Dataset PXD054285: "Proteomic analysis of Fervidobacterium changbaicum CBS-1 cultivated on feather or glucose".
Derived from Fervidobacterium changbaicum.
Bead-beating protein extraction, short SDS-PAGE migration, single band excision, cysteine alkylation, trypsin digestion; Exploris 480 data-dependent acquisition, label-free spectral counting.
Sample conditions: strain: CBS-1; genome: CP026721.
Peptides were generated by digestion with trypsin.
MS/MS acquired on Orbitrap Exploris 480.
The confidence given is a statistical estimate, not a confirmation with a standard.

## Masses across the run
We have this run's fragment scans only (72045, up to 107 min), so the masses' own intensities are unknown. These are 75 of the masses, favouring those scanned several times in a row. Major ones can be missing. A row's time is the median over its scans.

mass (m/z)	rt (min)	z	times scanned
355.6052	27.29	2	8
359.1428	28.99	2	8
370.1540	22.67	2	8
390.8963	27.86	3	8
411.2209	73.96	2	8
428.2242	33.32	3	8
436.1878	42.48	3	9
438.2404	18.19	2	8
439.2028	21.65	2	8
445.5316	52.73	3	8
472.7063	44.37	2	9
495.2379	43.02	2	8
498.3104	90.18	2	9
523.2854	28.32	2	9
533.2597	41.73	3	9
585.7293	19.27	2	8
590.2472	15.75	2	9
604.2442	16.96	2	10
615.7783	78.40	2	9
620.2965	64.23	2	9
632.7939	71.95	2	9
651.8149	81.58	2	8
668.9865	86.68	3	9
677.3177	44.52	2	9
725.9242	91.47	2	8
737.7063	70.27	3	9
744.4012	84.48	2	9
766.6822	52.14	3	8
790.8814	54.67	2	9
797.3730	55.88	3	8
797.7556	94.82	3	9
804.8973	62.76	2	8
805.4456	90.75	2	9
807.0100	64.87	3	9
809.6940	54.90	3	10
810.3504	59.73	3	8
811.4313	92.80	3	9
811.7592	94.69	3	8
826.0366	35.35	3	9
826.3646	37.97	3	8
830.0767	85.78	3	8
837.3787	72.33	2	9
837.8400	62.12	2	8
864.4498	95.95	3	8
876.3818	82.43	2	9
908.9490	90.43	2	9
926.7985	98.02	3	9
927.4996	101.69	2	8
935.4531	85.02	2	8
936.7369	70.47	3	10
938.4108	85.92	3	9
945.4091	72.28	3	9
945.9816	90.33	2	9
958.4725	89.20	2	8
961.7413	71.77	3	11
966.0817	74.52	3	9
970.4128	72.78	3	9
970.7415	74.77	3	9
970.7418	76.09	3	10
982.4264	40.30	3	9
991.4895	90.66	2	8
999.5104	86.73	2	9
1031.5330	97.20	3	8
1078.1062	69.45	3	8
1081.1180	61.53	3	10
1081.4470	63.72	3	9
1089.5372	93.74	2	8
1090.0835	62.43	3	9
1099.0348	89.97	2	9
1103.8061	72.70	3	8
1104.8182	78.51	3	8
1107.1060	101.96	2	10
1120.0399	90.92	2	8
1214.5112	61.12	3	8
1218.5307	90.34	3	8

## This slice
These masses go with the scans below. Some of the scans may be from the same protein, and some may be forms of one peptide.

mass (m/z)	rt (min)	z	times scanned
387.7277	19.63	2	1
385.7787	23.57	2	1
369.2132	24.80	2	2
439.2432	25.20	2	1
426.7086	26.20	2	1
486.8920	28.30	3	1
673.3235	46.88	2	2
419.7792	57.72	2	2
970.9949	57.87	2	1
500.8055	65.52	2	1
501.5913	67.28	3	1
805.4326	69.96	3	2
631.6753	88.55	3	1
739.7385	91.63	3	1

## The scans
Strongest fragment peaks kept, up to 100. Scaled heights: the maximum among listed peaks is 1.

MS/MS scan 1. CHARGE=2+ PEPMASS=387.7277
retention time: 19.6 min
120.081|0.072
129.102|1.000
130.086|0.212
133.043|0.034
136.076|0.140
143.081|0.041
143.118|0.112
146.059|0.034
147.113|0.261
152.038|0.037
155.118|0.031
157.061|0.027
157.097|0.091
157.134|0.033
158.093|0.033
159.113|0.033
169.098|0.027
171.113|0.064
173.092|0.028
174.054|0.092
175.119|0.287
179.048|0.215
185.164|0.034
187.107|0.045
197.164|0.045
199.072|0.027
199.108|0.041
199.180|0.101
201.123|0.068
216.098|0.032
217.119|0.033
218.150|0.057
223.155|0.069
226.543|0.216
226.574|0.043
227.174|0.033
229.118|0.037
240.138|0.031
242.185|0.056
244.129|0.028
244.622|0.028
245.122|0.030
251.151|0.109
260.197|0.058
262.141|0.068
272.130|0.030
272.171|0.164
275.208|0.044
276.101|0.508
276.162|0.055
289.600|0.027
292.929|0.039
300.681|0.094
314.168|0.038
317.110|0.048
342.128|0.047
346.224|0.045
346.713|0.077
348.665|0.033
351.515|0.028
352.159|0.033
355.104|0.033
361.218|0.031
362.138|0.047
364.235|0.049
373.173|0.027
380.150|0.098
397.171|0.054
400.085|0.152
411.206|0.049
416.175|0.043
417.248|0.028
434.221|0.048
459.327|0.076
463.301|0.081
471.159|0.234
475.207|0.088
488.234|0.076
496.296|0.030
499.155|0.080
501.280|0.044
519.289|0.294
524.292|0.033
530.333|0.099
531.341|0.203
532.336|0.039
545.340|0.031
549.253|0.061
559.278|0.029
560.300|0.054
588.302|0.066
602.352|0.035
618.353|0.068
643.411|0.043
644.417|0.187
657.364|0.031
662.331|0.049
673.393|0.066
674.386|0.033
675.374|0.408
Matched peaks:
175.119 y1
361.218 y3
519.289 y5
618.353 y6
675.374 y7
157.097 b2
158.093 y1-NH3
245.122 y2-NH3
501.280 y5-H2O
657.364 y7-H2O
129.102 a2
Match: VGVGTVSR 0.75
Protein: LacI family transcriptional regulator (CBS1_06560, A0ABX5QSL7), if the peptide is right

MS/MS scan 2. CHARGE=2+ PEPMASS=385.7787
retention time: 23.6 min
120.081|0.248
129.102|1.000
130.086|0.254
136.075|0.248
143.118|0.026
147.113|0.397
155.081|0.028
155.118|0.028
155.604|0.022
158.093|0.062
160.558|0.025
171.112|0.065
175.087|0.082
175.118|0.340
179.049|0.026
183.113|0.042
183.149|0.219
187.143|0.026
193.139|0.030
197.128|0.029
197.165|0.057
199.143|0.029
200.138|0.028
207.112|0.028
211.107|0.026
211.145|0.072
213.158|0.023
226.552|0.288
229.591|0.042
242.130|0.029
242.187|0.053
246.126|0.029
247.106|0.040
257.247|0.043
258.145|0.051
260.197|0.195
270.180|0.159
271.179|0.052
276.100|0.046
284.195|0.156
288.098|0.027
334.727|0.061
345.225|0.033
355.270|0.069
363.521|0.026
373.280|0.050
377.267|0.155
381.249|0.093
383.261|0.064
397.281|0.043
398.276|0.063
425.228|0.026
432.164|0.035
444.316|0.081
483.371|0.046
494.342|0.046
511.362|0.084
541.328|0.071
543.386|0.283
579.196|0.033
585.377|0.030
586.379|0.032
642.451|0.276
Matched peaks:
147.113 y1
260.197 y2
373.280 y3
444.316 y4
543.386 y5
642.451 y6
398.276 b4
511.362 b5
129.102 y1-H2O
130.086 y1-NH3
242.187 y2-H2O
355.270 y3-H2O
211.145 b2-NH3
381.249 b4-NH3
377.267 precursor-NH3²⁺
270.180 internal VVA
284.195 internal VAI
397.281 internal VAIL
Match: KVVAILK 0.99
Protein: Mechanosensitive ion channel family protein (CBS1_05145, A0ABX5QRU7)

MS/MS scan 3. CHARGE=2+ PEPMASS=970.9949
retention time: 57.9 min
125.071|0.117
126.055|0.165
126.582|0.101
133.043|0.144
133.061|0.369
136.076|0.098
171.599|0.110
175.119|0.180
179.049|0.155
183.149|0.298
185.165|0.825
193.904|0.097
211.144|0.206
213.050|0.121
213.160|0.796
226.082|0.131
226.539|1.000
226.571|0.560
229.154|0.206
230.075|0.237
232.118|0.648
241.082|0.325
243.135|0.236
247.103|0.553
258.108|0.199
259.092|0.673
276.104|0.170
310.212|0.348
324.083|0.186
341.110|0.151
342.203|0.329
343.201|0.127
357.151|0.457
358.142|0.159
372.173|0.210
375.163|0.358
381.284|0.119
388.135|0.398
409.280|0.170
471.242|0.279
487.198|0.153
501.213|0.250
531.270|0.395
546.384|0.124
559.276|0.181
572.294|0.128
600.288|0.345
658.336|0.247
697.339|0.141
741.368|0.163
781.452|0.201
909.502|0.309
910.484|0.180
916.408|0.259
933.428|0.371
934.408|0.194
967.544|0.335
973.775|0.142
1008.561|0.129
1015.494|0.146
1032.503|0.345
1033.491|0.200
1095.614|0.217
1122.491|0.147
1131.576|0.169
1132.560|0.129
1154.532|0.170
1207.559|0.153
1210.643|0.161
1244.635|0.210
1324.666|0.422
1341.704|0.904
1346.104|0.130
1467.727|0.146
Matched peaks:
133.061 y1
247.103 y2
375.163 y3
933.428 y8
1032.503 y9
1131.576 y10
1244.635 y11
1341.704 y12
213.160 b2
342.203 b3
471.242 b4
600.288 b5
697.339 b6
909.502 b8
1008.561 b9
230.075 y2-NH3
357.151 y3-H2O
358.142 y3-NH3
916.408 y8-NH3
1324.666 y12-NH3
185.165 a2
572.294 a5
310.212 internal PLV
388.135 internal EEE
409.280 internal PLVV
Match: VLEEEPLVVKDESVQNN 0.99
Protein: Mechanosensitive ion channel family protein (CBS1_05145, A0ABX5QRU7)

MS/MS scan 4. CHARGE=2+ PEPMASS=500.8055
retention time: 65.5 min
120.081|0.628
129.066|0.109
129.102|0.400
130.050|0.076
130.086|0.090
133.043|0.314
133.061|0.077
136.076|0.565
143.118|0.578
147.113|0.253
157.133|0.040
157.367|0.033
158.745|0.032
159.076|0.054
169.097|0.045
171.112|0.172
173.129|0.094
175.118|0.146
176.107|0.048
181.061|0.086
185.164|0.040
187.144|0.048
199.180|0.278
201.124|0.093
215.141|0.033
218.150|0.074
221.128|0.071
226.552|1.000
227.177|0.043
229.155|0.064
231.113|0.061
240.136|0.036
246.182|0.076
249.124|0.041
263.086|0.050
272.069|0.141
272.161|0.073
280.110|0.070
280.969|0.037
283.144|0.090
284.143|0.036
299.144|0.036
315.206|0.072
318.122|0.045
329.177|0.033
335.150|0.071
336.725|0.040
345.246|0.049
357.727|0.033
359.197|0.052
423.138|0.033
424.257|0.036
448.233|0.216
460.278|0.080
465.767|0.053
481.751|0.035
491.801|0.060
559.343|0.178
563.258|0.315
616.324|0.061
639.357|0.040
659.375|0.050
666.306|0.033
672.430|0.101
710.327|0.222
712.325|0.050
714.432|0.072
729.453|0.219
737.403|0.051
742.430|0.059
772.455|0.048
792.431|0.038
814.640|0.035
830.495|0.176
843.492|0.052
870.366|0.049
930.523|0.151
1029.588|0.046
Matched peaks:
147.113 y1
246.182 y2
345.246 y3
460.278 y4
559.343 y5
672.430 y6
336.725 y6²⁺
729.453 y7
830.495 y8
171.112 b2
272.161 b3
329.177 b4
129.102 y1-H2O
130.086 y1-NH3
229.155 y2-NH3
424.257 b5-H2O
143.118 a2
491.801 precursor-H2O²⁺
Match: GLTGIVDVVK 0.99
Protein: Mechanosensitive ion channel family protein (CBS1_05145, A0ABX5QRU7)

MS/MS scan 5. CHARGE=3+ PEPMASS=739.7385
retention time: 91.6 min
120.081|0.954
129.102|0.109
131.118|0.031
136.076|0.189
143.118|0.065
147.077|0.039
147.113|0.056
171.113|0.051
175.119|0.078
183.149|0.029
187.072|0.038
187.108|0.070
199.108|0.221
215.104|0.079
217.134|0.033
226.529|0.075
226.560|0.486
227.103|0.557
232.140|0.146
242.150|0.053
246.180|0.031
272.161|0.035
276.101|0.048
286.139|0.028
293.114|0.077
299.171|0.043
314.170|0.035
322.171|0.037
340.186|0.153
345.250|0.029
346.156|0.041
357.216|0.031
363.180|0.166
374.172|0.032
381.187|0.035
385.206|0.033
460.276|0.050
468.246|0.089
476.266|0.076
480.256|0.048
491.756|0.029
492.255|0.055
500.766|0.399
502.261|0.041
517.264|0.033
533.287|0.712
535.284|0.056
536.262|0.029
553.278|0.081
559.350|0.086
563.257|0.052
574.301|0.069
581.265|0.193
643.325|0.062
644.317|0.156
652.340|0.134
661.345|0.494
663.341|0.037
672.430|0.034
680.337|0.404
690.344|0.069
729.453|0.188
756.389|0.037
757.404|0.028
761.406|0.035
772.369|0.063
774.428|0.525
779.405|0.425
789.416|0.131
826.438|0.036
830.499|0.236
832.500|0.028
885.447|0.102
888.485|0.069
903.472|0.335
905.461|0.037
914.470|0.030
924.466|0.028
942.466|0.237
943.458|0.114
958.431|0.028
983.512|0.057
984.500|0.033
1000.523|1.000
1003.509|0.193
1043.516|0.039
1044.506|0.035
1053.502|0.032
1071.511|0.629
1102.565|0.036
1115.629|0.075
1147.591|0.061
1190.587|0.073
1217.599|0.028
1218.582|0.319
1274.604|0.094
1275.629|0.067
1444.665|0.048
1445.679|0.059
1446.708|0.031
Compared with scan 4, this peptide measures about 1216.60 Da heavier. Recurring here: that scan's y1, y2, y3, y4, y5, y6, y7 and y8.
Matched peaks:
147.113 y1
246.180 y2
345.250 y3
460.276 y4
559.350 y5
672.430 y6
729.453 y7
830.499 y8
1115.629 y11
690.344 b6
789.416 b7
888.485 b8
1003.509 b9
502.261 b9²⁺
1102.565 b10
1217.599 b11
1274.604 b12
129.102 y1-H2O
120.081 imm F
Match: KVFEGEVVDVDGLTGIVDVVK 0.98
Protein: Mechanosensitive ion channel family protein (CBS1_05145, A0ABX5QRU7)
Probably co-isolated: ADIGSHVVYEFPELQGIMGR, 3+, precursor 740.04. Ions: y1 175.119, b2 187.072, y2 232.140, y3 363.180, y4 476.266, y5 533.287, b6 581.265, y6 661.345, b7 680.337, y7 774.428, b8 779.405, y8 903.472, b9 942.466, y9 1000.523, b10 1071.511, y10 1147.591, b11 1218.582

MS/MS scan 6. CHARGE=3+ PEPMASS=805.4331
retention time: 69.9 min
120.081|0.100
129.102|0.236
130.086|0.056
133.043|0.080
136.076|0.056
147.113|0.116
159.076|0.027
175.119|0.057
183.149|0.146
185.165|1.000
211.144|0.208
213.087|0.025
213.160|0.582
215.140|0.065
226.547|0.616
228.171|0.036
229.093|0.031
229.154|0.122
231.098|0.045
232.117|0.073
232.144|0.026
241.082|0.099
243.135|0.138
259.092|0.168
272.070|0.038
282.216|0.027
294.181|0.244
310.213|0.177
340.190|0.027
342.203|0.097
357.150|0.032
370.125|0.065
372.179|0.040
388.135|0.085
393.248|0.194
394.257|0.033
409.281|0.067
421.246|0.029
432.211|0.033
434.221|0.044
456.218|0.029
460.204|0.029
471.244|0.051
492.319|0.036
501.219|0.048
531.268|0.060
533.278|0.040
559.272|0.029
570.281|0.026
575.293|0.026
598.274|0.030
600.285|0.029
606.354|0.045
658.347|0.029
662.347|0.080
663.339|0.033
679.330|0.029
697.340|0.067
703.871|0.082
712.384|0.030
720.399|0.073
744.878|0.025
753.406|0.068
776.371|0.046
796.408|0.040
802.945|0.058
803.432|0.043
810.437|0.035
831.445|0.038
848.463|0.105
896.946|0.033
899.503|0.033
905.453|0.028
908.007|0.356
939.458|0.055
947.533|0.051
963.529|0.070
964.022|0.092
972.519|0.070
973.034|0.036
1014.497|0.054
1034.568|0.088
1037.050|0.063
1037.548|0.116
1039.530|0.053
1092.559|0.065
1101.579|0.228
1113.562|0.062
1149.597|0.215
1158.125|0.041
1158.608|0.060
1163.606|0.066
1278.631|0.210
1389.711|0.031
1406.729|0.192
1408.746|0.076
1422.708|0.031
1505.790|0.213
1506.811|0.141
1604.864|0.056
Relative to scan 3, the neutral mass is about 473.30 Da heavier. The peaks in common include scan 3's b2, b3, b4, b5 and b6. Shifted by that mass: scan 3's y1 to 606.354 (y5 here), y2 to 720.399 (y6 here), y3 to 848.463 (y7 here), y8 to 1406.729 (y12 here), y9 to 1505.790 (y13 here).
Matched peaks:
147.113 y1
294.181 y2
393.248 y3
492.319 y4
606.354 y5
720.399 y6
848.463 y7
947.533 y8
1034.568 y9
1163.606 y10
1278.631 y11
1406.729 y12
703.871 y12²⁺
1505.790 y13
753.406 y13²⁺
1604.864 y14
802.945 y14²⁺
908.007 y16²⁺
972.519 y17²⁺
1037.050 y18²⁺
1101.579 y19²⁺
1158.125 y20²⁺
213.160 b2
342.203 b3
471.244 b4
600.285 b5
697.340 b6
810.437 b7
129.102 y1-H2O
130.086 y1-NH3
831.445 y7-NH3
1389.711 y12-NH3
744.878 y13-NH3²⁺
899.503 y16-NH3²⁺
963.529 y17-H2O²⁺
964.022 y17-NH3²⁺
1092.559 y19-H2O²⁺
1149.597 y20-NH3²⁺
679.330 b6-H2O
185.165 a2
183.149 internal PL-CO
211.144 internal PL
215.140 internal LE-CO
228.171 internal VK
229.093 internal NN
231.098 internal EE-CO
241.082 internal EE-H2O
243.135 internal LE
259.092 internal EE
310.213 internal PLV
357.150 internal QNN
370.125 internal EEE-H2O
372.179 internal LEE
388.135 internal EEE
409.281 internal PLVV
456.218 internal VQNN
460.204 internal KDES
501.219 internal LEEE
120.081 imm F
1037.548 y18²⁺ isotope
Match: VLEEEPLVVKDESVQNNVVFK 0.99
Protein: Mechanosensitive ion channel family protein (CBS1_05145, A0ABX5QRU7)

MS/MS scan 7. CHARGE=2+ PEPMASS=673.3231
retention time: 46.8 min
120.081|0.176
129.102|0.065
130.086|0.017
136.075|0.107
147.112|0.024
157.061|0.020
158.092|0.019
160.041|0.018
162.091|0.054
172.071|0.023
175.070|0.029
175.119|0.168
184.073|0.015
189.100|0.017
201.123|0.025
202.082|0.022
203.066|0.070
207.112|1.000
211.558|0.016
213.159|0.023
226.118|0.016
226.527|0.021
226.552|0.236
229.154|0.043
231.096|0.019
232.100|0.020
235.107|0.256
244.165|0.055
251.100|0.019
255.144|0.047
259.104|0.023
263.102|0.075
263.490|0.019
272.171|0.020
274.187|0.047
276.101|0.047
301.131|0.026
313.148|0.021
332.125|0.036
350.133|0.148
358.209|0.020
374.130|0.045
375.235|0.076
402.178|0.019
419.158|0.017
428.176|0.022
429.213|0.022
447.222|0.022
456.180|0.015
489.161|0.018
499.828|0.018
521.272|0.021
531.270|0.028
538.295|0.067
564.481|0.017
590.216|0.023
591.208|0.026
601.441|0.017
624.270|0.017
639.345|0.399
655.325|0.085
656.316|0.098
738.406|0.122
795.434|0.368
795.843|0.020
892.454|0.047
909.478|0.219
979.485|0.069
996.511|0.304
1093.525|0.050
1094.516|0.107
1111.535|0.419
Matched peaks:
175.119 y1
274.187 y2
375.235 y3
538.295 y4
639.345 y5
738.406 y6
795.434 y7
909.478 y8
996.511 y9
1111.535 y10
235.107 b2
350.133 b3
158.092 y1-NH3
358.209 y3-NH3
521.272 y4-NH3
892.454 y8-NH3
979.485 y9-NH3
1093.525 y10-H2O
1094.516 y10-NH3
332.125 b3-H2O
419.158 b4-H2O
590.216 b6-H2O
591.208 b6-NH3
207.112 a2
172.071 internal NG
175.070 internal DS-CO
184.073 internal SN-H2O
201.123 internal VT
202.082 internal SN
203.066 internal DS
259.104 internal SNG
263.102 internal FD
374.130 internal DSNG
120.081 imm F
136.075 imm Y
Match: SFDSNGVTYTVR 0.99
Protein: Mechanosensitive ion channel family protein (CBS1_05145, A0ABX5QRU7)

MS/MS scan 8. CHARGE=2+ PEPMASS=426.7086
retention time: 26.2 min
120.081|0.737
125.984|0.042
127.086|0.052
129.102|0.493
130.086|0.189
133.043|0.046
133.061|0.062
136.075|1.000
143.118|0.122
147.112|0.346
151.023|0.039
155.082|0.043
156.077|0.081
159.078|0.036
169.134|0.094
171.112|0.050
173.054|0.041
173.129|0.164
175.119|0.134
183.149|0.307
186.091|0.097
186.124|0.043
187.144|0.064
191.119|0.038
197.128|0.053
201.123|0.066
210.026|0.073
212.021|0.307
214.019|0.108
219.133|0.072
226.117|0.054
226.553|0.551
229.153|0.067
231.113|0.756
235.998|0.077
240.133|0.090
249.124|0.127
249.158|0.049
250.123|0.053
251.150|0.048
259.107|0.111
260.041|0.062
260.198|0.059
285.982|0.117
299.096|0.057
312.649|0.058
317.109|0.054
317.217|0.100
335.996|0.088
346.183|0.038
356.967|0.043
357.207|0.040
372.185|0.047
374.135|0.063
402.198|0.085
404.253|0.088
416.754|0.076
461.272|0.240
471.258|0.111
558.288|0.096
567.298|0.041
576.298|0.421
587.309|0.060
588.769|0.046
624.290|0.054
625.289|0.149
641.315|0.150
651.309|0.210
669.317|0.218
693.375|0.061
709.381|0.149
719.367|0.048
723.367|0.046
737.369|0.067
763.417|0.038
Matched peaks:
147.112 y1
260.198 y2
317.217 y3
404.253 y4
461.272 y5
576.298 y6
723.367 y7
129.102 y1-H2O
130.086 y1-NH3
558.288 y6-H2O
259.107 b2-H2O
374.135 b3-H2O
249.124 a2
317.109 internal DGSG
120.081 imm F
Match: EFDGSGIK 0.99
Protein: Mechanosensitive ion channel family protein (CBS1_05145, A0ABX5QRU7)

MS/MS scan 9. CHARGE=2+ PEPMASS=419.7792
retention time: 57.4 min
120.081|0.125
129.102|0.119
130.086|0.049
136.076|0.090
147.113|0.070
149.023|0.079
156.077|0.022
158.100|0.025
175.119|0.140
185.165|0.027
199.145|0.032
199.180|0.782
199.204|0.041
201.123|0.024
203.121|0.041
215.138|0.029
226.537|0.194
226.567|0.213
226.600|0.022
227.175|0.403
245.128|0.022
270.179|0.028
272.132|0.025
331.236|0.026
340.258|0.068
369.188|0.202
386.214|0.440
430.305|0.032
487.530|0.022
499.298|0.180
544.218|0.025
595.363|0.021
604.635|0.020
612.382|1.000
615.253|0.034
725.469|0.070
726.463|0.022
Matched peaks:
175.119 y1
386.214 y3
499.298 y4
612.382 y5
725.469 y6
227.175 b2
340.258 b3
272.132 y2-NH3
369.188 y3-NH3
199.180 a2
Match: LILIPNR 0.99
Protein: Mechanosensitive ion channel family protein (CBS1_05145, A0ABX5QRU7)

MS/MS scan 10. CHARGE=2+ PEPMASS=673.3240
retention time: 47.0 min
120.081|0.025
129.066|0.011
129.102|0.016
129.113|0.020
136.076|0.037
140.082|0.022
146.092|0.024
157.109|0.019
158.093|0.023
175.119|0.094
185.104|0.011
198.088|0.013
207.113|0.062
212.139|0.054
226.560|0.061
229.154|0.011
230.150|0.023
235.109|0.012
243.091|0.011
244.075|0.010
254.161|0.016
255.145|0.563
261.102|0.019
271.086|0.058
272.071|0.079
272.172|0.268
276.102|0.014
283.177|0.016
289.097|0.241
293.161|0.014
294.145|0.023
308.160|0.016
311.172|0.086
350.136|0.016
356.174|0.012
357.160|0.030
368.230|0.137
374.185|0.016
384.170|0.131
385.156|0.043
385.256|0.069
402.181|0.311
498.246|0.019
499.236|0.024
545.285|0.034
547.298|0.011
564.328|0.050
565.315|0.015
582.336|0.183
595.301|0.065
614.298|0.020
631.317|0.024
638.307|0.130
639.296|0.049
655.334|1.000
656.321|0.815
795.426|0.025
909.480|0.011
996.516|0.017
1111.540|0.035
The same precursor as scan 7 and at about the same time. Shared peaks include scan 7's b2, b3, y1, y7, y8, y9 and y10.
Matched peaks:
175.119 y1
795.426 y7
909.480 y8
996.516 y9
1111.540 y10
235.109 b2
350.136 b3
157.109 y1-H2O
158.093 y1-NH3
207.113 a2
120.081 imm F
129.113 imm R
136.076 imm Y
Match: SFDSNGVTYTVR 0.90
Protein: Mechanosensitive ion channel family protein (CBS1_05145, A0ABX5QRU7)

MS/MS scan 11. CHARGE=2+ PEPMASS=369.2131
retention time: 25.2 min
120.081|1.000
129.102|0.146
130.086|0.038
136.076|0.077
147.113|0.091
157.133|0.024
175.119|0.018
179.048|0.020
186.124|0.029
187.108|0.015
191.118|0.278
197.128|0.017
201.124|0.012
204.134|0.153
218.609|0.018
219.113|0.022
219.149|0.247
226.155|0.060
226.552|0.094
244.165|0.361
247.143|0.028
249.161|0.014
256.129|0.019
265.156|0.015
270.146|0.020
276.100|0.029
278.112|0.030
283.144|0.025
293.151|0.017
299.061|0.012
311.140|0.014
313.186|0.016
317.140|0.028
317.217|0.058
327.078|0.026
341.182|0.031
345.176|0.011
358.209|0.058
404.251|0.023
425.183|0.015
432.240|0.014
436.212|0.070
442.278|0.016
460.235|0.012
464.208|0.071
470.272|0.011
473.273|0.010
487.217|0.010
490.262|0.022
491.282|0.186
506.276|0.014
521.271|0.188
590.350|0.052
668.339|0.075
Matched peaks:
147.113 y1
204.134 y2
317.217 y3
404.251 y4
491.282 y5
590.350 y6
247.143 b2
129.102 y1-H2O
130.086 y1-NH3
186.124 y2-H2O
187.108 y2-NH3
473.273 y5-H2O
219.149 a2
201.124 internal SI
345.176 internal SSIG
120.081 imm F
Match: FVSSIGK 0.99
Protein: Mechanosensitive ion channel family protein (CBS1_05145, A0ABX5QRU7)

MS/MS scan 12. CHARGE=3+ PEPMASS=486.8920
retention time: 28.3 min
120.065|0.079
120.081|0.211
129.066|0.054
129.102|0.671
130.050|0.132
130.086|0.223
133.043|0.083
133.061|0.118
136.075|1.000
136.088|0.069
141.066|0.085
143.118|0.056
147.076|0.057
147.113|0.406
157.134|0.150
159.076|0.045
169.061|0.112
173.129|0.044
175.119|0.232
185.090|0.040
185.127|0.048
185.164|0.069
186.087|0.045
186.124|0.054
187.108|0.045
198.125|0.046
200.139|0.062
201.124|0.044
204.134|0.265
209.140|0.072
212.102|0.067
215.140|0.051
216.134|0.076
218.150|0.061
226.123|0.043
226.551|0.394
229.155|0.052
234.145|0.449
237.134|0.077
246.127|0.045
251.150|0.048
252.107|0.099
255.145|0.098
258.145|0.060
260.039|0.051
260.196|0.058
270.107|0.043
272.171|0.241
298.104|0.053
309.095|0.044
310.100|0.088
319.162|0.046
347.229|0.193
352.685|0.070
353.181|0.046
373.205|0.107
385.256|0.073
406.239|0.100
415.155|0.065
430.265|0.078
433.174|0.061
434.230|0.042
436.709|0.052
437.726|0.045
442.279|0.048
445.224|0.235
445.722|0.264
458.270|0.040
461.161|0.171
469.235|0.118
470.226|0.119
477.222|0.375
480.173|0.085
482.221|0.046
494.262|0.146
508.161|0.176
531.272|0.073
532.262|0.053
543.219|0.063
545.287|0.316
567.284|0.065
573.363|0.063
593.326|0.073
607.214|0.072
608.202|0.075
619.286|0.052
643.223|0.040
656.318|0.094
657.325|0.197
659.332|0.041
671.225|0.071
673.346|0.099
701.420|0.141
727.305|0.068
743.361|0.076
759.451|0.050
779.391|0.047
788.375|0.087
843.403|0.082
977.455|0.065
Matched peaks:
147.113 y1
204.134 y2
319.162 y3
567.284 y5
727.305 y6
977.455 y8
482.221 b4
619.286 b5
129.102 y1-H2O
130.086 y1-NH3
186.124 y2-H2O
187.108 y2-NH3
120.081 imm F
133.043 imm C(cam)
Match: MNHVHLC[Carbamidomethyl]TFDGK 0.90
Protein: Mechanosensitive ion channel family protein (CBS1_05145, A0ABX5QRU7)

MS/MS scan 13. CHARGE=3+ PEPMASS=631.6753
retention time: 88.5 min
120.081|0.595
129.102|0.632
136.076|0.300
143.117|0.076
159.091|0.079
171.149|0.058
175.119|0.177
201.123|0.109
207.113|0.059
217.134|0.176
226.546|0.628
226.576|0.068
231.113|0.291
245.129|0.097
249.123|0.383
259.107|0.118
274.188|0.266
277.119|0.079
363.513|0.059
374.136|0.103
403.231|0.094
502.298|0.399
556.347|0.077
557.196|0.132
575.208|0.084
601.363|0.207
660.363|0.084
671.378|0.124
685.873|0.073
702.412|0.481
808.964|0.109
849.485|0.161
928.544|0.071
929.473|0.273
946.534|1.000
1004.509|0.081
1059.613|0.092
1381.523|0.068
Matched peaks:
175.119 y1
274.188 y2
403.231 y3
502.298 y4
601.363 y5
702.412 y6
849.485 y7
946.534 y8
1059.613 y9
808.964 y15²⁺
277.119 b2
259.107 b2-H2O
374.136 b3-H2O
575.208 b6-H2O
929.473 b9-H2O
249.123 a2
201.123 internal TV
217.134 internal PF-CO
245.129 internal PF
120.081 imm F
Match: EFDGSGIKIPFTVVEVR 0.99
Protein: Mechanosensitive ion channel family protein (CBS1_05145, A0ABX5QRU7)

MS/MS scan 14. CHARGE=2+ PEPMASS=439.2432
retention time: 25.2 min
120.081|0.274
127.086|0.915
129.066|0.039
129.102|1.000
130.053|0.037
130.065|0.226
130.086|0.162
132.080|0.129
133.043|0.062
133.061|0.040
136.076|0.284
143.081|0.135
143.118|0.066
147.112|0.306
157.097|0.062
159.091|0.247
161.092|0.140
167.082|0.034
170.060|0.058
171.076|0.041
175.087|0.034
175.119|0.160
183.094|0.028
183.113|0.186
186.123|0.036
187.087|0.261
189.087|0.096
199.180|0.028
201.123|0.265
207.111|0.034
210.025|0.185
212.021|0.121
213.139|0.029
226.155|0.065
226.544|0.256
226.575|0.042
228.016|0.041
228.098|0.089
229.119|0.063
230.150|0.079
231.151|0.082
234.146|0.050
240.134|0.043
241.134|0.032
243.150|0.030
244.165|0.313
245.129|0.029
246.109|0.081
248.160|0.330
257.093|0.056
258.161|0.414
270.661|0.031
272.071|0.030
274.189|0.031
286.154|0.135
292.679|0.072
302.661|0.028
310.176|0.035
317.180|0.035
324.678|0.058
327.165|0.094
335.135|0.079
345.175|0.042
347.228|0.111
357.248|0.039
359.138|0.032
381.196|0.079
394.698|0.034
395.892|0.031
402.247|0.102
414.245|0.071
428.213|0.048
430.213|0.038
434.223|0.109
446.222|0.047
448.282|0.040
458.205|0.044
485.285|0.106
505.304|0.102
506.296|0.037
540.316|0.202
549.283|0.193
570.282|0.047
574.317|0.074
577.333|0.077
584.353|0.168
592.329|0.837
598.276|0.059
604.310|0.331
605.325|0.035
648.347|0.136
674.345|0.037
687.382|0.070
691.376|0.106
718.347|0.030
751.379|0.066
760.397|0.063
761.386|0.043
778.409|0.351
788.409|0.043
Matched peaks:
147.112 y1
248.160 y2
347.228 y3
448.282 y4
505.304 y5
592.329 y6
778.409 y7
286.154 b2
430.213 b4
129.102 y1-H2O
130.086 y1-NH3
230.150 y2-H2O
574.317 y6-H2O
760.397 y7-H2O
761.386 y7-NH3
381.196 y7-NH3²⁺
258.161 a2
228.098 internal SGT-H2O
246.109 internal SGT
345.175 internal SGTV
159.091 imm W
Match: VWSGTVTK 0.99
Protein: Mechanosensitive ion channel family protein (CBS1_05145, A0ABX5QRU7)

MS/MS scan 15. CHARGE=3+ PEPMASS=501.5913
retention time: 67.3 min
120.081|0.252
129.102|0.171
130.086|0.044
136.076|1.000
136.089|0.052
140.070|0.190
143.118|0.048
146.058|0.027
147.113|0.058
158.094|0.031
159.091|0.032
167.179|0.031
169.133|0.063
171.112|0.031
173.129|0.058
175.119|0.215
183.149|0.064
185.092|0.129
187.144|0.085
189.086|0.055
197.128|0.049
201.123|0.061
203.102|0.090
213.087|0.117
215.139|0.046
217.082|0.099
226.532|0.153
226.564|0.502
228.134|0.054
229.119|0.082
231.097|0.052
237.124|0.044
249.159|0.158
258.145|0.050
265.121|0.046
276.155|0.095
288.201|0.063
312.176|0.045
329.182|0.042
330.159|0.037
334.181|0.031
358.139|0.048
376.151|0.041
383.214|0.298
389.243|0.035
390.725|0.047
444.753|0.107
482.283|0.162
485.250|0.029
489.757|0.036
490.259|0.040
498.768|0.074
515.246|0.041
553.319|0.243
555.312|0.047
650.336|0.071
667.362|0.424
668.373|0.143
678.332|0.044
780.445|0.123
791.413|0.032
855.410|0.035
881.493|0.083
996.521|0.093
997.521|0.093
Matched peaks:
175.119 y1
312.176 y2
383.214 y3
482.283 y4
553.319 y5
667.362 y6
334.181 y6²⁺
780.445 y7
390.725 y7²⁺
881.493 y8
996.521 y9
498.768 y9²⁺
231.097 b2
158.094 y1-NH3
650.336 y6-NH3
489.757 y9-H2O²⁺
213.087 b2-H2O
376.151 b3-H2O
203.102 a2
143.118 internal AV-CO
171.112 internal AV
187.144 internal TL-CO
189.086 internal DT-CO
197.128 internal TL-H2O
201.123 internal LD-CO
215.139 internal TL
217.082 internal DT
228.134 internal LN
229.119 internal LD
329.182 internal TLN
136.076 imm Y
490.259 y9-H2O²⁺ isotope
997.521 y9 isotope
Match: ETYLDTLNAVAHR 0.99
Protein: Mechanosensitive ion channel family protein (CBS1_05145, A0ABX5QRU7)

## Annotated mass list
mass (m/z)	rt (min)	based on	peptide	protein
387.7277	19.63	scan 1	VGVGTVSR (uncertain)	LacI family transcriptional regulator (A0ABX5QSL7), if the peptide is right
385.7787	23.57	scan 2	KVVAILK	Mechanosensitive ion channel family protein (A0ABX5QRU7)
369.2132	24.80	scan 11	FVSSIGK	Mechanosensitive ion channel family protein (A0ABX5QRU7)
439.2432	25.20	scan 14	VWSGTVTK	Mechanosensitive ion channel family protein (A0ABX5QRU7)
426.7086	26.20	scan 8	EFDGSGIK	Mechanosensitive ion channel family protein (A0ABX5QRU7)
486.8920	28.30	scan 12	MNHVHLC[Carbamidomethyl]TFDGK	Mechanosensitive ion channel family protein (A0ABX5QRU7)
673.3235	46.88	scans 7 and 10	SFDSNGVTYTVR	Mechanosensitive ion channel family protein (A0ABX5QRU7)
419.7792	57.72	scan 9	LILIPNR	Mechanosensitive ion channel family protein (A0ABX5QRU7)
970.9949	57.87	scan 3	VLEEEPLVVKDESVQNN	Mechanosensitive ion channel family protein (A0ABX5QRU7)
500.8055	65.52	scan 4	GLTGIVDVVK	Mechanosensitive ion channel family protein (A0ABX5QRU7)
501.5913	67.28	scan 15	ETYLDTLNAVAHR	Mechanosensitive ion channel family protein (A0ABX5QRU7)
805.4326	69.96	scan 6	VLEEEPLVVKDESVQNNVVFK	Mechanosensitive ion channel family protein (A0ABX5QRU7)
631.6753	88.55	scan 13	EFDGSGIKIPFTVVEVR	Mechanosensitive ion channel family protein (A0ABX5QRU7)
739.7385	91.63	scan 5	KVFEGEVVDVDGLTGIVDVVK	Mechanosensitive ion channel family protein (A0ABX5QRU7)

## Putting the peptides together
- Scans 2, 3, 4, 5, 6, 7, 8, 9, 10, 11, 12, 13, 14 and 15: 13 peptides of Mechanosensitive ion channel family protein (CBS1_05145, A0ABX5QRU7). These scans cover residues 33-39, 107-146, 148-155, 178-184, 186-218, 224-236 and 240-256 of its 259 residues.